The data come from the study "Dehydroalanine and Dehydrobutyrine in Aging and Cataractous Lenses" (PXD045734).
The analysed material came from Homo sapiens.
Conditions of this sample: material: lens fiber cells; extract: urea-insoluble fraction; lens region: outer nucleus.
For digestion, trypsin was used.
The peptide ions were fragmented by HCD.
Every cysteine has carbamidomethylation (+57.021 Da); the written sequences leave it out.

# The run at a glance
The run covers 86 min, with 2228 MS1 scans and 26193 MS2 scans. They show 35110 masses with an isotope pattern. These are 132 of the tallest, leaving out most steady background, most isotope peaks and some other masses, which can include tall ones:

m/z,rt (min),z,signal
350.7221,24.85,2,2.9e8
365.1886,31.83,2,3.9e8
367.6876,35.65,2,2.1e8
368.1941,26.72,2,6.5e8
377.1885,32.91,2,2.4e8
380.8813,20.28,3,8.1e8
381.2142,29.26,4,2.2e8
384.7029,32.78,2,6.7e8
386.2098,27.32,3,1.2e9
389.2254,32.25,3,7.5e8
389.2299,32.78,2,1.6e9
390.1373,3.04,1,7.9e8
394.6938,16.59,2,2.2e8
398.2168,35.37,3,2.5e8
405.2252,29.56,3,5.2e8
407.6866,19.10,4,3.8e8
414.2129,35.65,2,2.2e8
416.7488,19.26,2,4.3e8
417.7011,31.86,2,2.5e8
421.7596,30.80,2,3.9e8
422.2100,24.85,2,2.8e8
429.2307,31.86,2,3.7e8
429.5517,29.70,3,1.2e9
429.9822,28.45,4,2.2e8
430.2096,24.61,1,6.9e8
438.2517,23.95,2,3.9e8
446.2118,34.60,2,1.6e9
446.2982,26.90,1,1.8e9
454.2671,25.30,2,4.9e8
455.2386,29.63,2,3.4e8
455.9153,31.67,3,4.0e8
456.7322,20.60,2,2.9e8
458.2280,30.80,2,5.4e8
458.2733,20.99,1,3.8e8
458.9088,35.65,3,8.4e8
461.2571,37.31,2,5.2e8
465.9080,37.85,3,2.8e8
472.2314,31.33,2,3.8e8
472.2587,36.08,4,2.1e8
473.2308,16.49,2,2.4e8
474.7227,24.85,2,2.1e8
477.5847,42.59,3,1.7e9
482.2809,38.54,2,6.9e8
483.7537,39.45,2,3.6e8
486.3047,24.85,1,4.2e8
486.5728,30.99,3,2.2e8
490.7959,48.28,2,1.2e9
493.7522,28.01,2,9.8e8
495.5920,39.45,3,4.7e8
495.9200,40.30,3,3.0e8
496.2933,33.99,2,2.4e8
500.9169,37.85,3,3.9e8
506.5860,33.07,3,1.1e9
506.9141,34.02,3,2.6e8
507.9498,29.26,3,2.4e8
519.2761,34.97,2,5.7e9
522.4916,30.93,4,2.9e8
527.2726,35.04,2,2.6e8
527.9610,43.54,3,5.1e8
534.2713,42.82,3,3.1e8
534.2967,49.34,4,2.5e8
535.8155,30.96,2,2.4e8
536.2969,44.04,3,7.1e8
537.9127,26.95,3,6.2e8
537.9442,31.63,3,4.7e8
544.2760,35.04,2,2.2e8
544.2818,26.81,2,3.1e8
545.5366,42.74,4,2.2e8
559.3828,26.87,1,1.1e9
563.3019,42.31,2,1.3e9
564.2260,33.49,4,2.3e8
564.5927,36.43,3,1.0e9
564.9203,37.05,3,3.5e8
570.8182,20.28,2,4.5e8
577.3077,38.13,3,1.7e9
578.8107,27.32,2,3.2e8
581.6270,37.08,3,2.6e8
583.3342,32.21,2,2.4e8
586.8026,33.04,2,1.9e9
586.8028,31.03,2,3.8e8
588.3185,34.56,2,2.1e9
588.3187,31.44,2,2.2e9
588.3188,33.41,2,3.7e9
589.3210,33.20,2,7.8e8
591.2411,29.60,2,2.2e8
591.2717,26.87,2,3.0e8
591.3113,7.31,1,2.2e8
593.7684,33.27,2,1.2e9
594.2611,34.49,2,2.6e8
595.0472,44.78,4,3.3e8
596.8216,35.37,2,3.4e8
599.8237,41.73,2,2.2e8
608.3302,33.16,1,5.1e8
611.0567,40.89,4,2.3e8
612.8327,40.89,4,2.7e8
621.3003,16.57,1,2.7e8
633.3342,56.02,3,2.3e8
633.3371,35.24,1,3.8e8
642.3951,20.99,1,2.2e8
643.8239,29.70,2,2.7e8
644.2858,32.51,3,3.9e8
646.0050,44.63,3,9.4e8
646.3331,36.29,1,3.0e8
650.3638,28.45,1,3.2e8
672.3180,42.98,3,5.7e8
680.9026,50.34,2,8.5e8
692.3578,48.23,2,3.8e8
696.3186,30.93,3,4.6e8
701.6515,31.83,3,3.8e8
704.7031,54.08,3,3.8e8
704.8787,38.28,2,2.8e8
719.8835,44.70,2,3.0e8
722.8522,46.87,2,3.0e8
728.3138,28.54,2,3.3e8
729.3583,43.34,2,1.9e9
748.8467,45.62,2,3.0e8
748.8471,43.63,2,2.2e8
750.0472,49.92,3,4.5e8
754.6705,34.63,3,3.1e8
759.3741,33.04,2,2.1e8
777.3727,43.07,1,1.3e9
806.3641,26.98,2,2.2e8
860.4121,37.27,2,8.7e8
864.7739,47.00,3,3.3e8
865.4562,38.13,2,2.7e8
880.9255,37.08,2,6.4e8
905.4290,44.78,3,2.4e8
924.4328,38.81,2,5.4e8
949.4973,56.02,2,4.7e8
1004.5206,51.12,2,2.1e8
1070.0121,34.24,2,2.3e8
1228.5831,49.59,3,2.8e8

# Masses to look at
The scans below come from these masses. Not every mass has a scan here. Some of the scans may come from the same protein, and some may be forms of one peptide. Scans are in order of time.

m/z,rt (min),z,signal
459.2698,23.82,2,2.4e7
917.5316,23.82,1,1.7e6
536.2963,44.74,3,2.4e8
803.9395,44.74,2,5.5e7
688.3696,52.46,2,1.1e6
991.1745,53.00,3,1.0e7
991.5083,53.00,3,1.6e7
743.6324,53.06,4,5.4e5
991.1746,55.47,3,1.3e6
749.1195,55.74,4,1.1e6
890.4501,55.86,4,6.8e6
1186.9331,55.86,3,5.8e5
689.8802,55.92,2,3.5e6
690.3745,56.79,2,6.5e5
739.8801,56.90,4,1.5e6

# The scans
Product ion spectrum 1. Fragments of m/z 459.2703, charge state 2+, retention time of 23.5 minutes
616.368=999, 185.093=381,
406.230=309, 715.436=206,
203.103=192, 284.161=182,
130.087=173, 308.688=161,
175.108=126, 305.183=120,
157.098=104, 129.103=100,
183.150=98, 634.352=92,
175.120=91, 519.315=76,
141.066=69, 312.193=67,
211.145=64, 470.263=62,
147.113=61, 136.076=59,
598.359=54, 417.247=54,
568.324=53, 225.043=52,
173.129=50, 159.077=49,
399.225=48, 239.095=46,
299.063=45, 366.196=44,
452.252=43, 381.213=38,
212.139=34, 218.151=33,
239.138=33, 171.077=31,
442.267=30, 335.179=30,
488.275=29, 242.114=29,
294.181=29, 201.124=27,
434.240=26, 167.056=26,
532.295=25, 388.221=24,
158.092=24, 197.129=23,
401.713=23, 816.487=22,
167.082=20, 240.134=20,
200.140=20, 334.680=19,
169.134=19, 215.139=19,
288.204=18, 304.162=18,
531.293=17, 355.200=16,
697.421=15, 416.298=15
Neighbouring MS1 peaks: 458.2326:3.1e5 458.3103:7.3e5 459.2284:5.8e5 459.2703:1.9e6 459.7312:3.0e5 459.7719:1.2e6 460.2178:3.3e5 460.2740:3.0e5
Candidate sequences:
- TTVPITSAK - 99%
Protein: Beta-crystallin B1 (CRYBB1, P53674)
Marked peaks:
129.103,y1-H2O
130.087,y1-NH3
141.066,int SA-H2O
147.113,y1
159.077,int SA
169.134,int VP-CO
175.108,a2
183.150,int PI-CO
185.093,b2-H2O
197.129,int VP
200.140,y2-H2O
201.124,y2-NH3
203.103,b2
211.145,int PI
215.139,int IT
218.151,y2
284.161,b3-H2O
294.181,int PIT-H2O
305.183,y3
308.688,y6++
312.193,int PIT
381.213,b4-H2O
388.221,y4-H2O
399.225,b4
406.230,y4
470.263,int PITSA
519.315,y5
598.359,y6-H2O
616.368,y6
697.421,y7-H2O
715.436,y7
816.487,y8

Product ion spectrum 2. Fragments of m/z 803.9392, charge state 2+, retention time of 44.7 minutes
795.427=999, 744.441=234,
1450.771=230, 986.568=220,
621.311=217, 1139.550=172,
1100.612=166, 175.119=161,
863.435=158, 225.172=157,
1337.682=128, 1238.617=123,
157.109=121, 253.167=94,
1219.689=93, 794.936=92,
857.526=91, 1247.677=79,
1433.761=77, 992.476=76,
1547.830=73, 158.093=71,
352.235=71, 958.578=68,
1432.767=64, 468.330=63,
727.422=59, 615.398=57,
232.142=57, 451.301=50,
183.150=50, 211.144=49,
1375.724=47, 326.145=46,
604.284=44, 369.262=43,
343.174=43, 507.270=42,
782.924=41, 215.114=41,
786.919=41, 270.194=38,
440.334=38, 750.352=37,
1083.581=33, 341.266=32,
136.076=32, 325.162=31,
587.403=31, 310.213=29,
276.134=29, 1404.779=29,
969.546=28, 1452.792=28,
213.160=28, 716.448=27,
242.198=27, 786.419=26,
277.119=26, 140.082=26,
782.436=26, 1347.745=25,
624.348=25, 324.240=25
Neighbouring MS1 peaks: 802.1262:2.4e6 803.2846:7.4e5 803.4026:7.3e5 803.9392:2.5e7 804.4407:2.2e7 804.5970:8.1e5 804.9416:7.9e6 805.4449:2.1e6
Candidate sequences:
- RLVVFELENFQGR - 99%
Protein: Beta-crystallin B1 (CRYBB1, P53674)
Marked peaks:
157.109,y1-H2O
158.093,y1-NH3
175.119,y1
213.160,int LV
215.114,y2-NH3
232.142,y2
242.198,a2
253.167,b2-NH3
270.194,b2
276.134,int FQ
277.119,int FE
341.266,a3
343.174,y3-NH3
352.235,b3-NH3
369.262,b3
440.334,a4
451.301,b4-NH3
468.330,b4
507.270,y4
587.403,a5
604.284,y5-NH3
615.398,b5
621.311,y5
624.348,b10++
716.448,a6
727.422,b6-NH3
744.441,b6
750.352,y6
794.936,p-H2O++
795.427,p-NH3++
857.526,b7
863.435,y7
958.578,a8
969.546,b8-NH3
986.568,b8
992.476,y8
1083.581,b9-NH3
1100.612,b9
1139.550,y9
1219.689,a10
1238.617,y10
1247.677,b10
1337.682,y11
1347.745,a11
1375.724,b11
1432.767,b12
1433.761,y12-NH3
1450.771,y12

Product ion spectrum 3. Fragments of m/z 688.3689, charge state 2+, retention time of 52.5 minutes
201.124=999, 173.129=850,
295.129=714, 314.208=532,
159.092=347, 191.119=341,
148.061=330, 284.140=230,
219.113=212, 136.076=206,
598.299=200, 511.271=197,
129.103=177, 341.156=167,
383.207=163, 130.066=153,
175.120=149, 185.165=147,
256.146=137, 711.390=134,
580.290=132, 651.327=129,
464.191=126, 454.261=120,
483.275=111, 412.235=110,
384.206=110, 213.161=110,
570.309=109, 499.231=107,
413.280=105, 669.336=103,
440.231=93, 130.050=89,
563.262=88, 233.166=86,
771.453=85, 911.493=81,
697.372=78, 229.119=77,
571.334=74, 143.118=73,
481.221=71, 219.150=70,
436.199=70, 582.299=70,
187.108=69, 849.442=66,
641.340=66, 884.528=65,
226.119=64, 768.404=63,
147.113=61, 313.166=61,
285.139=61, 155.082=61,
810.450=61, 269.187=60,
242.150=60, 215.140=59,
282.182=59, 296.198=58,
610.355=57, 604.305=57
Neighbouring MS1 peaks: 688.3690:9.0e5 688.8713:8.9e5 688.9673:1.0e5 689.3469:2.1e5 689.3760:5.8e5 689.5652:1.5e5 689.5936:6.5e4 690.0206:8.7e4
Candidate sequences:
- SIIVSAGPWVAFE - 99%
Protein: Beta-crystallin B1 (CRYBB1, P53674)
Marked peaks:
130.050,y1-H2O
148.061,y1
155.082,int GP
159.092,immonium W
173.129,a2
185.165,int IV-CO
187.108,int VS
191.119,int AF-CO
201.124,b2
213.161,int IV
219.113,int AF
226.119,int AGP
256.146,int PW-CO
284.140,int PW
295.129,y2
296.198,b3-H2O
314.208,b3
383.207,int PWV
413.280,b4
440.231,int GPWV
571.334,b6
610.355,b7-H2O
651.327,y5
911.493,b9

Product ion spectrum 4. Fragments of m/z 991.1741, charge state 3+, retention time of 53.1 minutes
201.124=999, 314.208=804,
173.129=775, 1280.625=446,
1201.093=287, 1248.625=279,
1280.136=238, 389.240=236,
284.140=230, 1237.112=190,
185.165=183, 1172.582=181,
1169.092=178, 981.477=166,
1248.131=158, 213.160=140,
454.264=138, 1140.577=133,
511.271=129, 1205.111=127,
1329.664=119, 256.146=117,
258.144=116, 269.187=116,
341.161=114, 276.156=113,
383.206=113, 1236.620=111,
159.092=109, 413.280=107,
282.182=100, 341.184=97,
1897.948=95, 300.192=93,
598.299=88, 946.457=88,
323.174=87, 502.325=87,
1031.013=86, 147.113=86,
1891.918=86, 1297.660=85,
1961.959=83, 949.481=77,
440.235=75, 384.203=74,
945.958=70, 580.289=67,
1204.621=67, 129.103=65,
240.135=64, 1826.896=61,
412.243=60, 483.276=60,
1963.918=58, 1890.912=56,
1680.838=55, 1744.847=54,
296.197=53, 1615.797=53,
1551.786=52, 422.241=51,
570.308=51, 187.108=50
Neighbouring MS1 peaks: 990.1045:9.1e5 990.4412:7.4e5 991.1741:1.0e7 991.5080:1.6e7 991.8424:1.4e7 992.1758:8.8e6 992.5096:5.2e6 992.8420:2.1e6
Against scan 3, this peptide measures about 1595.78 Da heavier. Recurring here: scan 3's b2, b3 and b4. Moved by the same mass: that scan's y2 to 1890.912 (y15 here).
Candidate sequences:
- SIIVSAGPWVAFEQSNFRGEM(ox)FILEK - 99%
Protein: Beta-crystallin B1 (CRYBB1, P53674)
Marked peaks:
129.103,y1-H2O
147.113,y1
159.092,immonium W
173.129,a2
185.165,int IV-CO
187.108,int VS
201.124,b2
213.160,int IV
256.146,int PW-CO
258.144,y2-H2O
276.156,y2
282.182,int IVS-H2O
284.140,int PW
296.197,b3-H2O
300.192,int IVS
314.208,b3
341.161,int GPW
389.240,y3
413.280,b4
502.325,y4
945.958,y15++
946.457,y15++ isotope
949.481,y16-CH4SO++
981.477,y16++
1031.013,y17++
1140.577,y19-CH4SO++
1169.092,y20-CH4SO++
1172.582,y19++
1201.093,y20++
1236.620,y21++
1237.112,y21++ isotope
1248.131,y22-CH4SO++
1248.625,y22-CH4SO++ isotope
1280.136,y22++
1297.660,y23-CH4SO++
1329.664,y23++
1890.912,y15
1891.918,y15 isotope
1897.948,y16-CH4SO
1961.959,y16

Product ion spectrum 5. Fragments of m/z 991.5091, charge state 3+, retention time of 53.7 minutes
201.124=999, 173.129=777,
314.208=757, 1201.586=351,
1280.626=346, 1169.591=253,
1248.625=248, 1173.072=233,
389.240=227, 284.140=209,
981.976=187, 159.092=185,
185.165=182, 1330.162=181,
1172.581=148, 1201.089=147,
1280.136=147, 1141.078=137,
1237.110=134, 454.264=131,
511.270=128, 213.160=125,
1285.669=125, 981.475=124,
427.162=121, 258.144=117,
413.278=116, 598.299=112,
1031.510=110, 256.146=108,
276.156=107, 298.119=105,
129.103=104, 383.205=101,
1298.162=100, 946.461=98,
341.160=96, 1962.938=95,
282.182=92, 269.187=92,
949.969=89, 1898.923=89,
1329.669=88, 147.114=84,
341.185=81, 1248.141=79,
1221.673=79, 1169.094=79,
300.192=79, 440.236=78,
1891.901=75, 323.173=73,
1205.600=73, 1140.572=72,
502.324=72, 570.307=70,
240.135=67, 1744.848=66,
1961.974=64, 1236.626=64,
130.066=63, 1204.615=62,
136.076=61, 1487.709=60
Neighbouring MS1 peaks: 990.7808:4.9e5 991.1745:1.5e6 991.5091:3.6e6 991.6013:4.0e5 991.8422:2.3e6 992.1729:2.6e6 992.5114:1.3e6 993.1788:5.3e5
Compared with scan 4, this peptide measures about 1.01 Da heavier. Shared peaks include that scan's b2, b3, b4, y1, y2, y3 and y4. Moved by the same mass, divided by the ion's charge: that scan's y15 to 1891.901, y15++ to 946.461, y16 to 1962.938, y16++ to 981.976, y17++ to 1031.510.
Candidate sequences:
- SIIVSAGPWVAFEQSN(deam)FRGEM(ox)FILEK - 85%
- SIIVSAGPWVAFEQ(deam)SNFRGEM(ox)FILEK - 5%
Localization is not certain.
Protein: Beta-crystallin B1 (CRYBB1, P53674)
Marked peaks under the best match:
129.103,y1-H2O
130.066,y2-NH3++
147.114,y1
159.092,immonium W
173.129,a2
185.165,int IV-CO
201.124,b2
213.160,int IV
256.146,int PW-CO
258.144,y2-H2O
276.156,y2
282.182,int IVS-H2O
284.140,int PW
300.192,int IVS
314.208,b3
341.160,int GPW
389.240,y3
413.278,b4
502.324,y4
946.461,y15++
949.969,y16-CH4SO++
981.976,y16++
1031.510,y17++
1141.078,y19-CH4SO++
1169.591,y20-CH4SO++
1173.072,y19++
1201.586,y20++
1221.673,y10-CH4SO
1237.110,y21++
1248.625,y22-CH4SO++
1280.626,y22++
1285.669,y10
1298.162,y23-CH4SO++
1330.162,y23++
1487.709,y12
1744.848,y14
1891.901,y15
1962.938,y16

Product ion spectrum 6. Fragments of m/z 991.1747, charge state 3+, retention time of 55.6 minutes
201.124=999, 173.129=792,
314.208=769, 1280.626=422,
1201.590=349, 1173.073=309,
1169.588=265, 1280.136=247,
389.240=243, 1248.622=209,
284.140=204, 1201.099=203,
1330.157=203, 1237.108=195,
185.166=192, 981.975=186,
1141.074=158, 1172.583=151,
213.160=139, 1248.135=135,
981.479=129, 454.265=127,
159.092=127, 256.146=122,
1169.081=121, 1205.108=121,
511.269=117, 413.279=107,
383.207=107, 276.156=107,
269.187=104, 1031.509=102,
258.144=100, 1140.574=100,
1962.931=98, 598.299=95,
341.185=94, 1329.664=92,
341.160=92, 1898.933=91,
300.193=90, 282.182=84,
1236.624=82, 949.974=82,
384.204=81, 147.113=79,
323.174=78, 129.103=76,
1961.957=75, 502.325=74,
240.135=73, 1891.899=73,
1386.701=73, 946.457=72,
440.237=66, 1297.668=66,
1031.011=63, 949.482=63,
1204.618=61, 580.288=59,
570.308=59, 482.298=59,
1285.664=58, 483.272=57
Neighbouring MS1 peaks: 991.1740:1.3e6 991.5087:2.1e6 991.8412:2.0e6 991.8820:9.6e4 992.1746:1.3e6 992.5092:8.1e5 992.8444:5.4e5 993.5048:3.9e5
Same precursor as scan 4, but 3 min later. Recurring here: scan 4's y16, y16++, y17++, y19++, y20++, y21++, y22++ and y23++.
Candidate sequences:
- SIIVSAGPWVAFEQSNFRGEM(ox)FILEK - 99%
Protein: Beta-crystallin B1 (CRYBB1, P53674)
Marked peaks:
129.103,y1-H2O
147.113,y1
159.092,immonium W
173.129,a2
185.166,int IV-CO
201.124,b2
213.160,int IV
256.146,int PW-CO
258.144,y2-H2O
276.156,y2
282.182,int IVS-H2O
284.140,int PW
300.193,int IVS
314.208,b3
341.160,int GPW
383.207,int PWV
389.240,y3
413.279,b4
482.298,b5-H2O
502.325,y4
949.482,y16-CH4SO++
981.479,y16++
981.975,y16++ isotope
1031.011,y17++
1031.509,y17++ isotope
1140.574,y19-CH4SO++
1141.074,y19-CH4SO++ isotope
1172.583,y19++
1201.099,y20++
1201.590,y20++ isotope
1204.618,y21-CH4SO++
1236.624,y21++
1280.136,y22++
1285.664,y10
1297.668,y23-CH4SO++
1329.664,y23++
1330.157,y23++ isotope
1961.957,y16

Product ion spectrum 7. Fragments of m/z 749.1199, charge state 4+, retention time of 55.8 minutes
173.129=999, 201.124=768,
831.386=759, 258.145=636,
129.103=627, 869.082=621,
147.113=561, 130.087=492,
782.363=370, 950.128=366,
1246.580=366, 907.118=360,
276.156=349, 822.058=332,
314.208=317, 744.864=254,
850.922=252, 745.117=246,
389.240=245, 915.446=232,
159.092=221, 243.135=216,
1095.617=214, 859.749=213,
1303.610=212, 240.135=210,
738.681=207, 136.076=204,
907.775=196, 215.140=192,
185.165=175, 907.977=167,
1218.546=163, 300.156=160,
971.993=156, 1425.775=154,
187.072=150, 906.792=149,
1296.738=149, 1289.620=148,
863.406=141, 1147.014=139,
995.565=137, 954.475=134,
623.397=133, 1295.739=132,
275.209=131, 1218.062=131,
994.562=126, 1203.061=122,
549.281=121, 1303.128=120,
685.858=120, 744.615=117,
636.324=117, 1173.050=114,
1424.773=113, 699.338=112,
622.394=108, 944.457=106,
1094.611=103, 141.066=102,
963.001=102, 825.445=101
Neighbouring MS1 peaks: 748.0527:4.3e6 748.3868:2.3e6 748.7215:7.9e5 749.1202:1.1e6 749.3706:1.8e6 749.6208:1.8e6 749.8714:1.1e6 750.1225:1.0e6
Candidate sequences:
- SIIVSAGPWVAFEQSNFRGEMFILEK with a calcium ion in place of two protons (+37.947 Da); the site is not settled - 40%
Protein: Beta-crystallin B1 (CRYBB1, P53674), if the peptide is right
Marked peaks:
129.103,y1-H2O
130.087,y1-NH3
147.113,y1
159.092,immonium W
173.129,a2
201.124,b2
258.145,y2-H2O
276.156,y2
314.208,b3
389.240,y3
744.615,p-H2O++++
744.864,p-NH3++++
745.117,p-NH3++++ isotope
1173.050,b21++
1203.061,y20-H2O++
1246.580,b22++
1303.128,b23++

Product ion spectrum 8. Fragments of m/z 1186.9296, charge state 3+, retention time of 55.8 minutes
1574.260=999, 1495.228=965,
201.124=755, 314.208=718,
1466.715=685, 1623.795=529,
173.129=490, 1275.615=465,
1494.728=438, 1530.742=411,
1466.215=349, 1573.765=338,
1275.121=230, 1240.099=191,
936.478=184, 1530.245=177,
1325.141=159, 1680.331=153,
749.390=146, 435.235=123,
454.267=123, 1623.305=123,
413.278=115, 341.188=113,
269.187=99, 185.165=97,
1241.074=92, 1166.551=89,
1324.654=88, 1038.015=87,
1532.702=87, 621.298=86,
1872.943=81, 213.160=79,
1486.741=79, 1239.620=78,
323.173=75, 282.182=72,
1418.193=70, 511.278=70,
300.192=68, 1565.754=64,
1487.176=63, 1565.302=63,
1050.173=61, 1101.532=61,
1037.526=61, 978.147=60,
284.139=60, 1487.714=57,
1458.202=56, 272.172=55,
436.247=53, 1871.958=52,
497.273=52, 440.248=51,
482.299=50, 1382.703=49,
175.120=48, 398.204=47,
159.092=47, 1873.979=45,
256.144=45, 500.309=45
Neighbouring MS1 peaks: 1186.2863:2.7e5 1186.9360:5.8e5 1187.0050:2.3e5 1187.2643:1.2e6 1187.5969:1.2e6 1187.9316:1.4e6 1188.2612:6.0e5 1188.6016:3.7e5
Compared with scan 5, this peptide measures about 586.26 Da heavier. Shared peaks include scan 5's b2, b3 and b4. Shifted by that mass, divided by the ion's charge: scan 5's y10 to 1871.958 (y15 here), y16++ to 1275.121 (y21++ here), y17++ to 1324.654 (y22++ here), y19++ to 1466.215 (y24++ here), y20++ to 1494.728 (y25++ here).
Candidate sequences:
- SIIVSAGPWVAFEQSN(deam)FRGEMFILEKGEYPR - 90%
- SIIVSAGPWVAFEQ(deam)SNFRGEMFILEKGEYPR - 10%
Localization is not certain.
Protein: Beta-crystallin B1 (CRYBB1, P53674)
Marked peaks under the best match:
159.092,immonium W
173.129,a2
175.120,y1
185.165,int IV-CO
201.124,b2
213.160,int IV
256.144,int PW-CO
272.172,y2
282.182,int IVS-H2O
284.139,int PW
300.192,int IVS
314.208,b3
413.278,b4
435.235,y3
482.299,b5-H2O
500.309,b5
621.298,y5
749.390,y6
936.478,y15++
1037.526,y17++
1101.532,y18++
1275.121,y21++
1275.615,b23-H2O++
1324.654,y22++
1382.703,y11
1466.215,y24++
1466.715,y24++ isotope
1494.728,y25++
1495.228,y25++ isotope
1530.245,y26++
1530.742,y26++ isotope
1573.765,y27++
1574.260,y27++ isotope
1623.305,y28++
1871.958,y15

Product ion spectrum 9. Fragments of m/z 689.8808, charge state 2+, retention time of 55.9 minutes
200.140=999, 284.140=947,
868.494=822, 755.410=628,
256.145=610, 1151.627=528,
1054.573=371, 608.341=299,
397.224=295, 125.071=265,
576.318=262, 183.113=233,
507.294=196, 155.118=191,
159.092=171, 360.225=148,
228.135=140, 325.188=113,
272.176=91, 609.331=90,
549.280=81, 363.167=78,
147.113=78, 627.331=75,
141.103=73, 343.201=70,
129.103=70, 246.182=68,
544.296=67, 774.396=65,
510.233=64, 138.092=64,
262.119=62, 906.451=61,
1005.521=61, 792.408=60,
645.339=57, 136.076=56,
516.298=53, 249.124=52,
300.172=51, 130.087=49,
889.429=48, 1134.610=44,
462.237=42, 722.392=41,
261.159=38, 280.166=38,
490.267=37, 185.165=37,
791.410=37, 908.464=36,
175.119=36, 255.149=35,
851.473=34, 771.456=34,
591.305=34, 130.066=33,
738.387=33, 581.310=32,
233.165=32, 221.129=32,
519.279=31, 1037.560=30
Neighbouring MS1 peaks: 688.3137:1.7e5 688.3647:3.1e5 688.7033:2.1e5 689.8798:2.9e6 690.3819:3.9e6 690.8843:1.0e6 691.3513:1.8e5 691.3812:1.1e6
Candidate sequences:
- NLPWLFTFNVK - 99%
Protein: Band 4.1-like protein 2 (EPB41L2, O43491)
Marked peaks:
129.103,y1-H2O
130.087,y1-NH3
147.113,y1
159.092,immonium W
200.140,a2
221.129,int FT-CO
228.135,b2
233.165,int LF-CO
246.182,y2
249.124,int FT
256.145,int PW-CO
261.159,int LF
262.119,int FN
272.176,int WL-CO
284.140,int PW
300.172,int WL
325.188,b3
343.201,y3-NH3
360.225,y3
363.167,int TFN
397.224,int LPW
462.237,int TFNV
490.267,y4-NH3
507.294,y4
510.233,int FTFN
519.279,y8-NH3++
544.296,int PWLF
576.318,y9++
608.341,y5
645.339,int PWLFT
738.387,y6-NH3
755.410,y6
792.408,int PWLFTF
851.473,y7-NH3
868.494,y7
1054.573,y8
1134.610,y9-NH3
1151.627,y9

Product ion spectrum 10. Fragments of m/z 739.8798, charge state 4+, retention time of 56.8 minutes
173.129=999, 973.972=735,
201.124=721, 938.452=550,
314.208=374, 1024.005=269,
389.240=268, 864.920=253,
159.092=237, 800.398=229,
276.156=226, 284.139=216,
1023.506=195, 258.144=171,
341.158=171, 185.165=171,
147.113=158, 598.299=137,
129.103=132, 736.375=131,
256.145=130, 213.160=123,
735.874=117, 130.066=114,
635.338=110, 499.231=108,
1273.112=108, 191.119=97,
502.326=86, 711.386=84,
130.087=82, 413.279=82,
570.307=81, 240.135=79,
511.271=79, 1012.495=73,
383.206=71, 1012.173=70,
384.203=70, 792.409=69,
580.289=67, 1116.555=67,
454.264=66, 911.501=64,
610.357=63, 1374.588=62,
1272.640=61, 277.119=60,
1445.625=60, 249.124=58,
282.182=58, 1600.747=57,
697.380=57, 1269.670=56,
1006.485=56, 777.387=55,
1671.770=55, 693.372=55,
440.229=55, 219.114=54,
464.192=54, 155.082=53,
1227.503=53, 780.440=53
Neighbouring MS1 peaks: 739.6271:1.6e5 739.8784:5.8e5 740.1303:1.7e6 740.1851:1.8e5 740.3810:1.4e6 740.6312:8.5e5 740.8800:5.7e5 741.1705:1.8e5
Compared with scan 5, the neutral mass is about 16.02 Da lighter. The peaks in common include that scan's b2, b3, b4, y1, y2, y3 and y4. Shifted by that mass, divided by the ion's charge: that scan's y10 to 1269.670, y15++ to 938.452, y16++ to 973.972, y17++ to 1023.506.
Candidate sequences:
- SIIVSAGPWVAFEQSN(deam)FRGEMFILEK - 65%
- SIIVSAGPWVAFEQ(deam)SNFRGEMFILEK - 30%
Localization is not certain.
Protein: Beta-crystallin B1 (CRYBB1, P53674)
Marked peaks under the best match:
129.103,y1-H2O
130.087,y1-NH3
147.113,y1
155.082,int GP
159.092,immonium W
173.129,a2
185.165,int IV-CO
191.119,int AF-CO
201.124,b2
213.160,int IV
219.114,int AF
249.124,int FE-CO
256.145,int PW-CO
258.144,y2-H2O
276.156,y2
277.119,int FE
284.139,int PW
314.208,b3
383.206,int PWV
389.240,y3
413.279,b4
440.229,int GPWV
502.326,y4
610.357,b7-H2O
635.338,y10++
736.375,y12++
780.440,y6
800.398,y13++
864.920,y14++
911.501,b9
938.452,y15++
973.972,y16++
1023.506,y17++
1024.005,y17++ isotope
1116.555,y18++
1269.670,y10

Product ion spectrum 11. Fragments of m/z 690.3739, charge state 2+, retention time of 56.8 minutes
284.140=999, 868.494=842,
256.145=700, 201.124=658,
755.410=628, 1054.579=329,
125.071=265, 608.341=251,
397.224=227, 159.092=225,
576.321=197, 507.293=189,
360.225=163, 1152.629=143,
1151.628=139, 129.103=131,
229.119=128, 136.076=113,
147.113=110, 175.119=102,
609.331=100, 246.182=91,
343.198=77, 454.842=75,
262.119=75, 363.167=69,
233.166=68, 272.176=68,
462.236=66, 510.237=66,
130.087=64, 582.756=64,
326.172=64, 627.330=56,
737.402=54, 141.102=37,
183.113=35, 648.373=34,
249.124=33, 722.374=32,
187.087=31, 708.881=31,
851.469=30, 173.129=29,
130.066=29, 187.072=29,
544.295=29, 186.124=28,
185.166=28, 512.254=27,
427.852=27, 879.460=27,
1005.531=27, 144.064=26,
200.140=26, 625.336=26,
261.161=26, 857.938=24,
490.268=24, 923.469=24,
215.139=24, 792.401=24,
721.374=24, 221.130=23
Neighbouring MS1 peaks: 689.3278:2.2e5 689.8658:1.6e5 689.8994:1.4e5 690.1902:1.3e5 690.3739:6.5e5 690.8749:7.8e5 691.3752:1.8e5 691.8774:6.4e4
Compared with scan 9, the neutral mass is about 0.99 Da heavier. The peaks in common include that scan's y3, y4, y5, y6, y7, y8, y9 and y9++. Shifted by that mass: that scan's b2 to 229.119, b3 to 326.172.
Candidate sequences:
- N(deam)LPWLFTFNVK - 98%
Protein: Band 4.1-like protein 2 (EPB41L2, O43491)
Marked peaks:
129.103,y1-H2O
130.087,y1-NH3
147.113,y1
159.092,immonium W
201.124,a2
221.130,int FT-CO
229.119,b2
233.166,int LF-CO
246.182,y2
249.124,int FT
256.145,int PW-CO
261.161,int LF
262.119,int FN
284.140,int PW
326.172,b3
343.198,y3-NH3
360.225,y3
363.167,int TFN
397.224,int LPW
462.236,int TFNV
490.268,y4-NH3
507.293,y4
510.237,int FTFN
512.254,b4
544.295,int PWLF
576.321,y9++
608.341,y5
625.336,b5
737.402,y6-H2O
755.410,y6
851.469,y7-NH3
868.494,y7
1054.579,y8
1151.628,y9
1152.629,y9 isotope

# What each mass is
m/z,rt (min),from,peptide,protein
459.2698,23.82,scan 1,TTVPITSAK,CRYBB1
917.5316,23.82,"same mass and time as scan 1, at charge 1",TTVPITSAK,CRYBB1
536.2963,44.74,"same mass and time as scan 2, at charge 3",RLVVFELENFQGR,CRYBB1
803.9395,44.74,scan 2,RLVVFELENFQGR,CRYBB1
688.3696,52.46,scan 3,SIIVSAGPWVAFE,CRYBB1
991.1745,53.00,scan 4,SIIVSAGPWVAFEQSNFRGEM(ox)FILEK,CRYBB1
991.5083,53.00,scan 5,SIIVSAGPWVAFEQSN(deam)FRGEM(ox)FILEK (site uncertain),CRYBB1
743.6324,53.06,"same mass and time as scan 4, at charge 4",SIIVSAGPWVAFEQSNFRGEM(ox)FILEK,CRYBB1
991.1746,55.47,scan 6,SIIVSAGPWVAFEQSNFRGEM(ox)FILEK,CRYBB1
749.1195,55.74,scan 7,"SIIVSAGPWVAFEQSNFRGEMFILEK plus a calcium ion in place of two protons (+37.947 Da), site not determined (only a guess)","CRYBB1, if the peptide is right"
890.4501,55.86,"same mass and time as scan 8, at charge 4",SIIVSAGPWVAFEQSN(deam)FRGEMFILEKGEYPR (site uncertain),CRYBB1
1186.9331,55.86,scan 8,SIIVSAGPWVAFEQSN(deam)FRGEMFILEKGEYPR (site uncertain),CRYBB1
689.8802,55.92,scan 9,NLPWLFTFNVK,EPB41L2
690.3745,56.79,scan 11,N(deam)LPWLFTFNVK,EPB41L2
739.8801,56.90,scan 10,SIIVSAGPWVAFEQSN(deam)FRGEMFILEK (site uncertain),CRYBB1

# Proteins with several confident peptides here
- Scans 1, 2, 3, 4, 5, 6, 8 and 10: 5 peptides of Beta-crystallin B1 (CRYBB1, P53674). These scans cover residues 42-50, 60-72 and 93-123 of its 252 residues. Scan 7 may belong here too.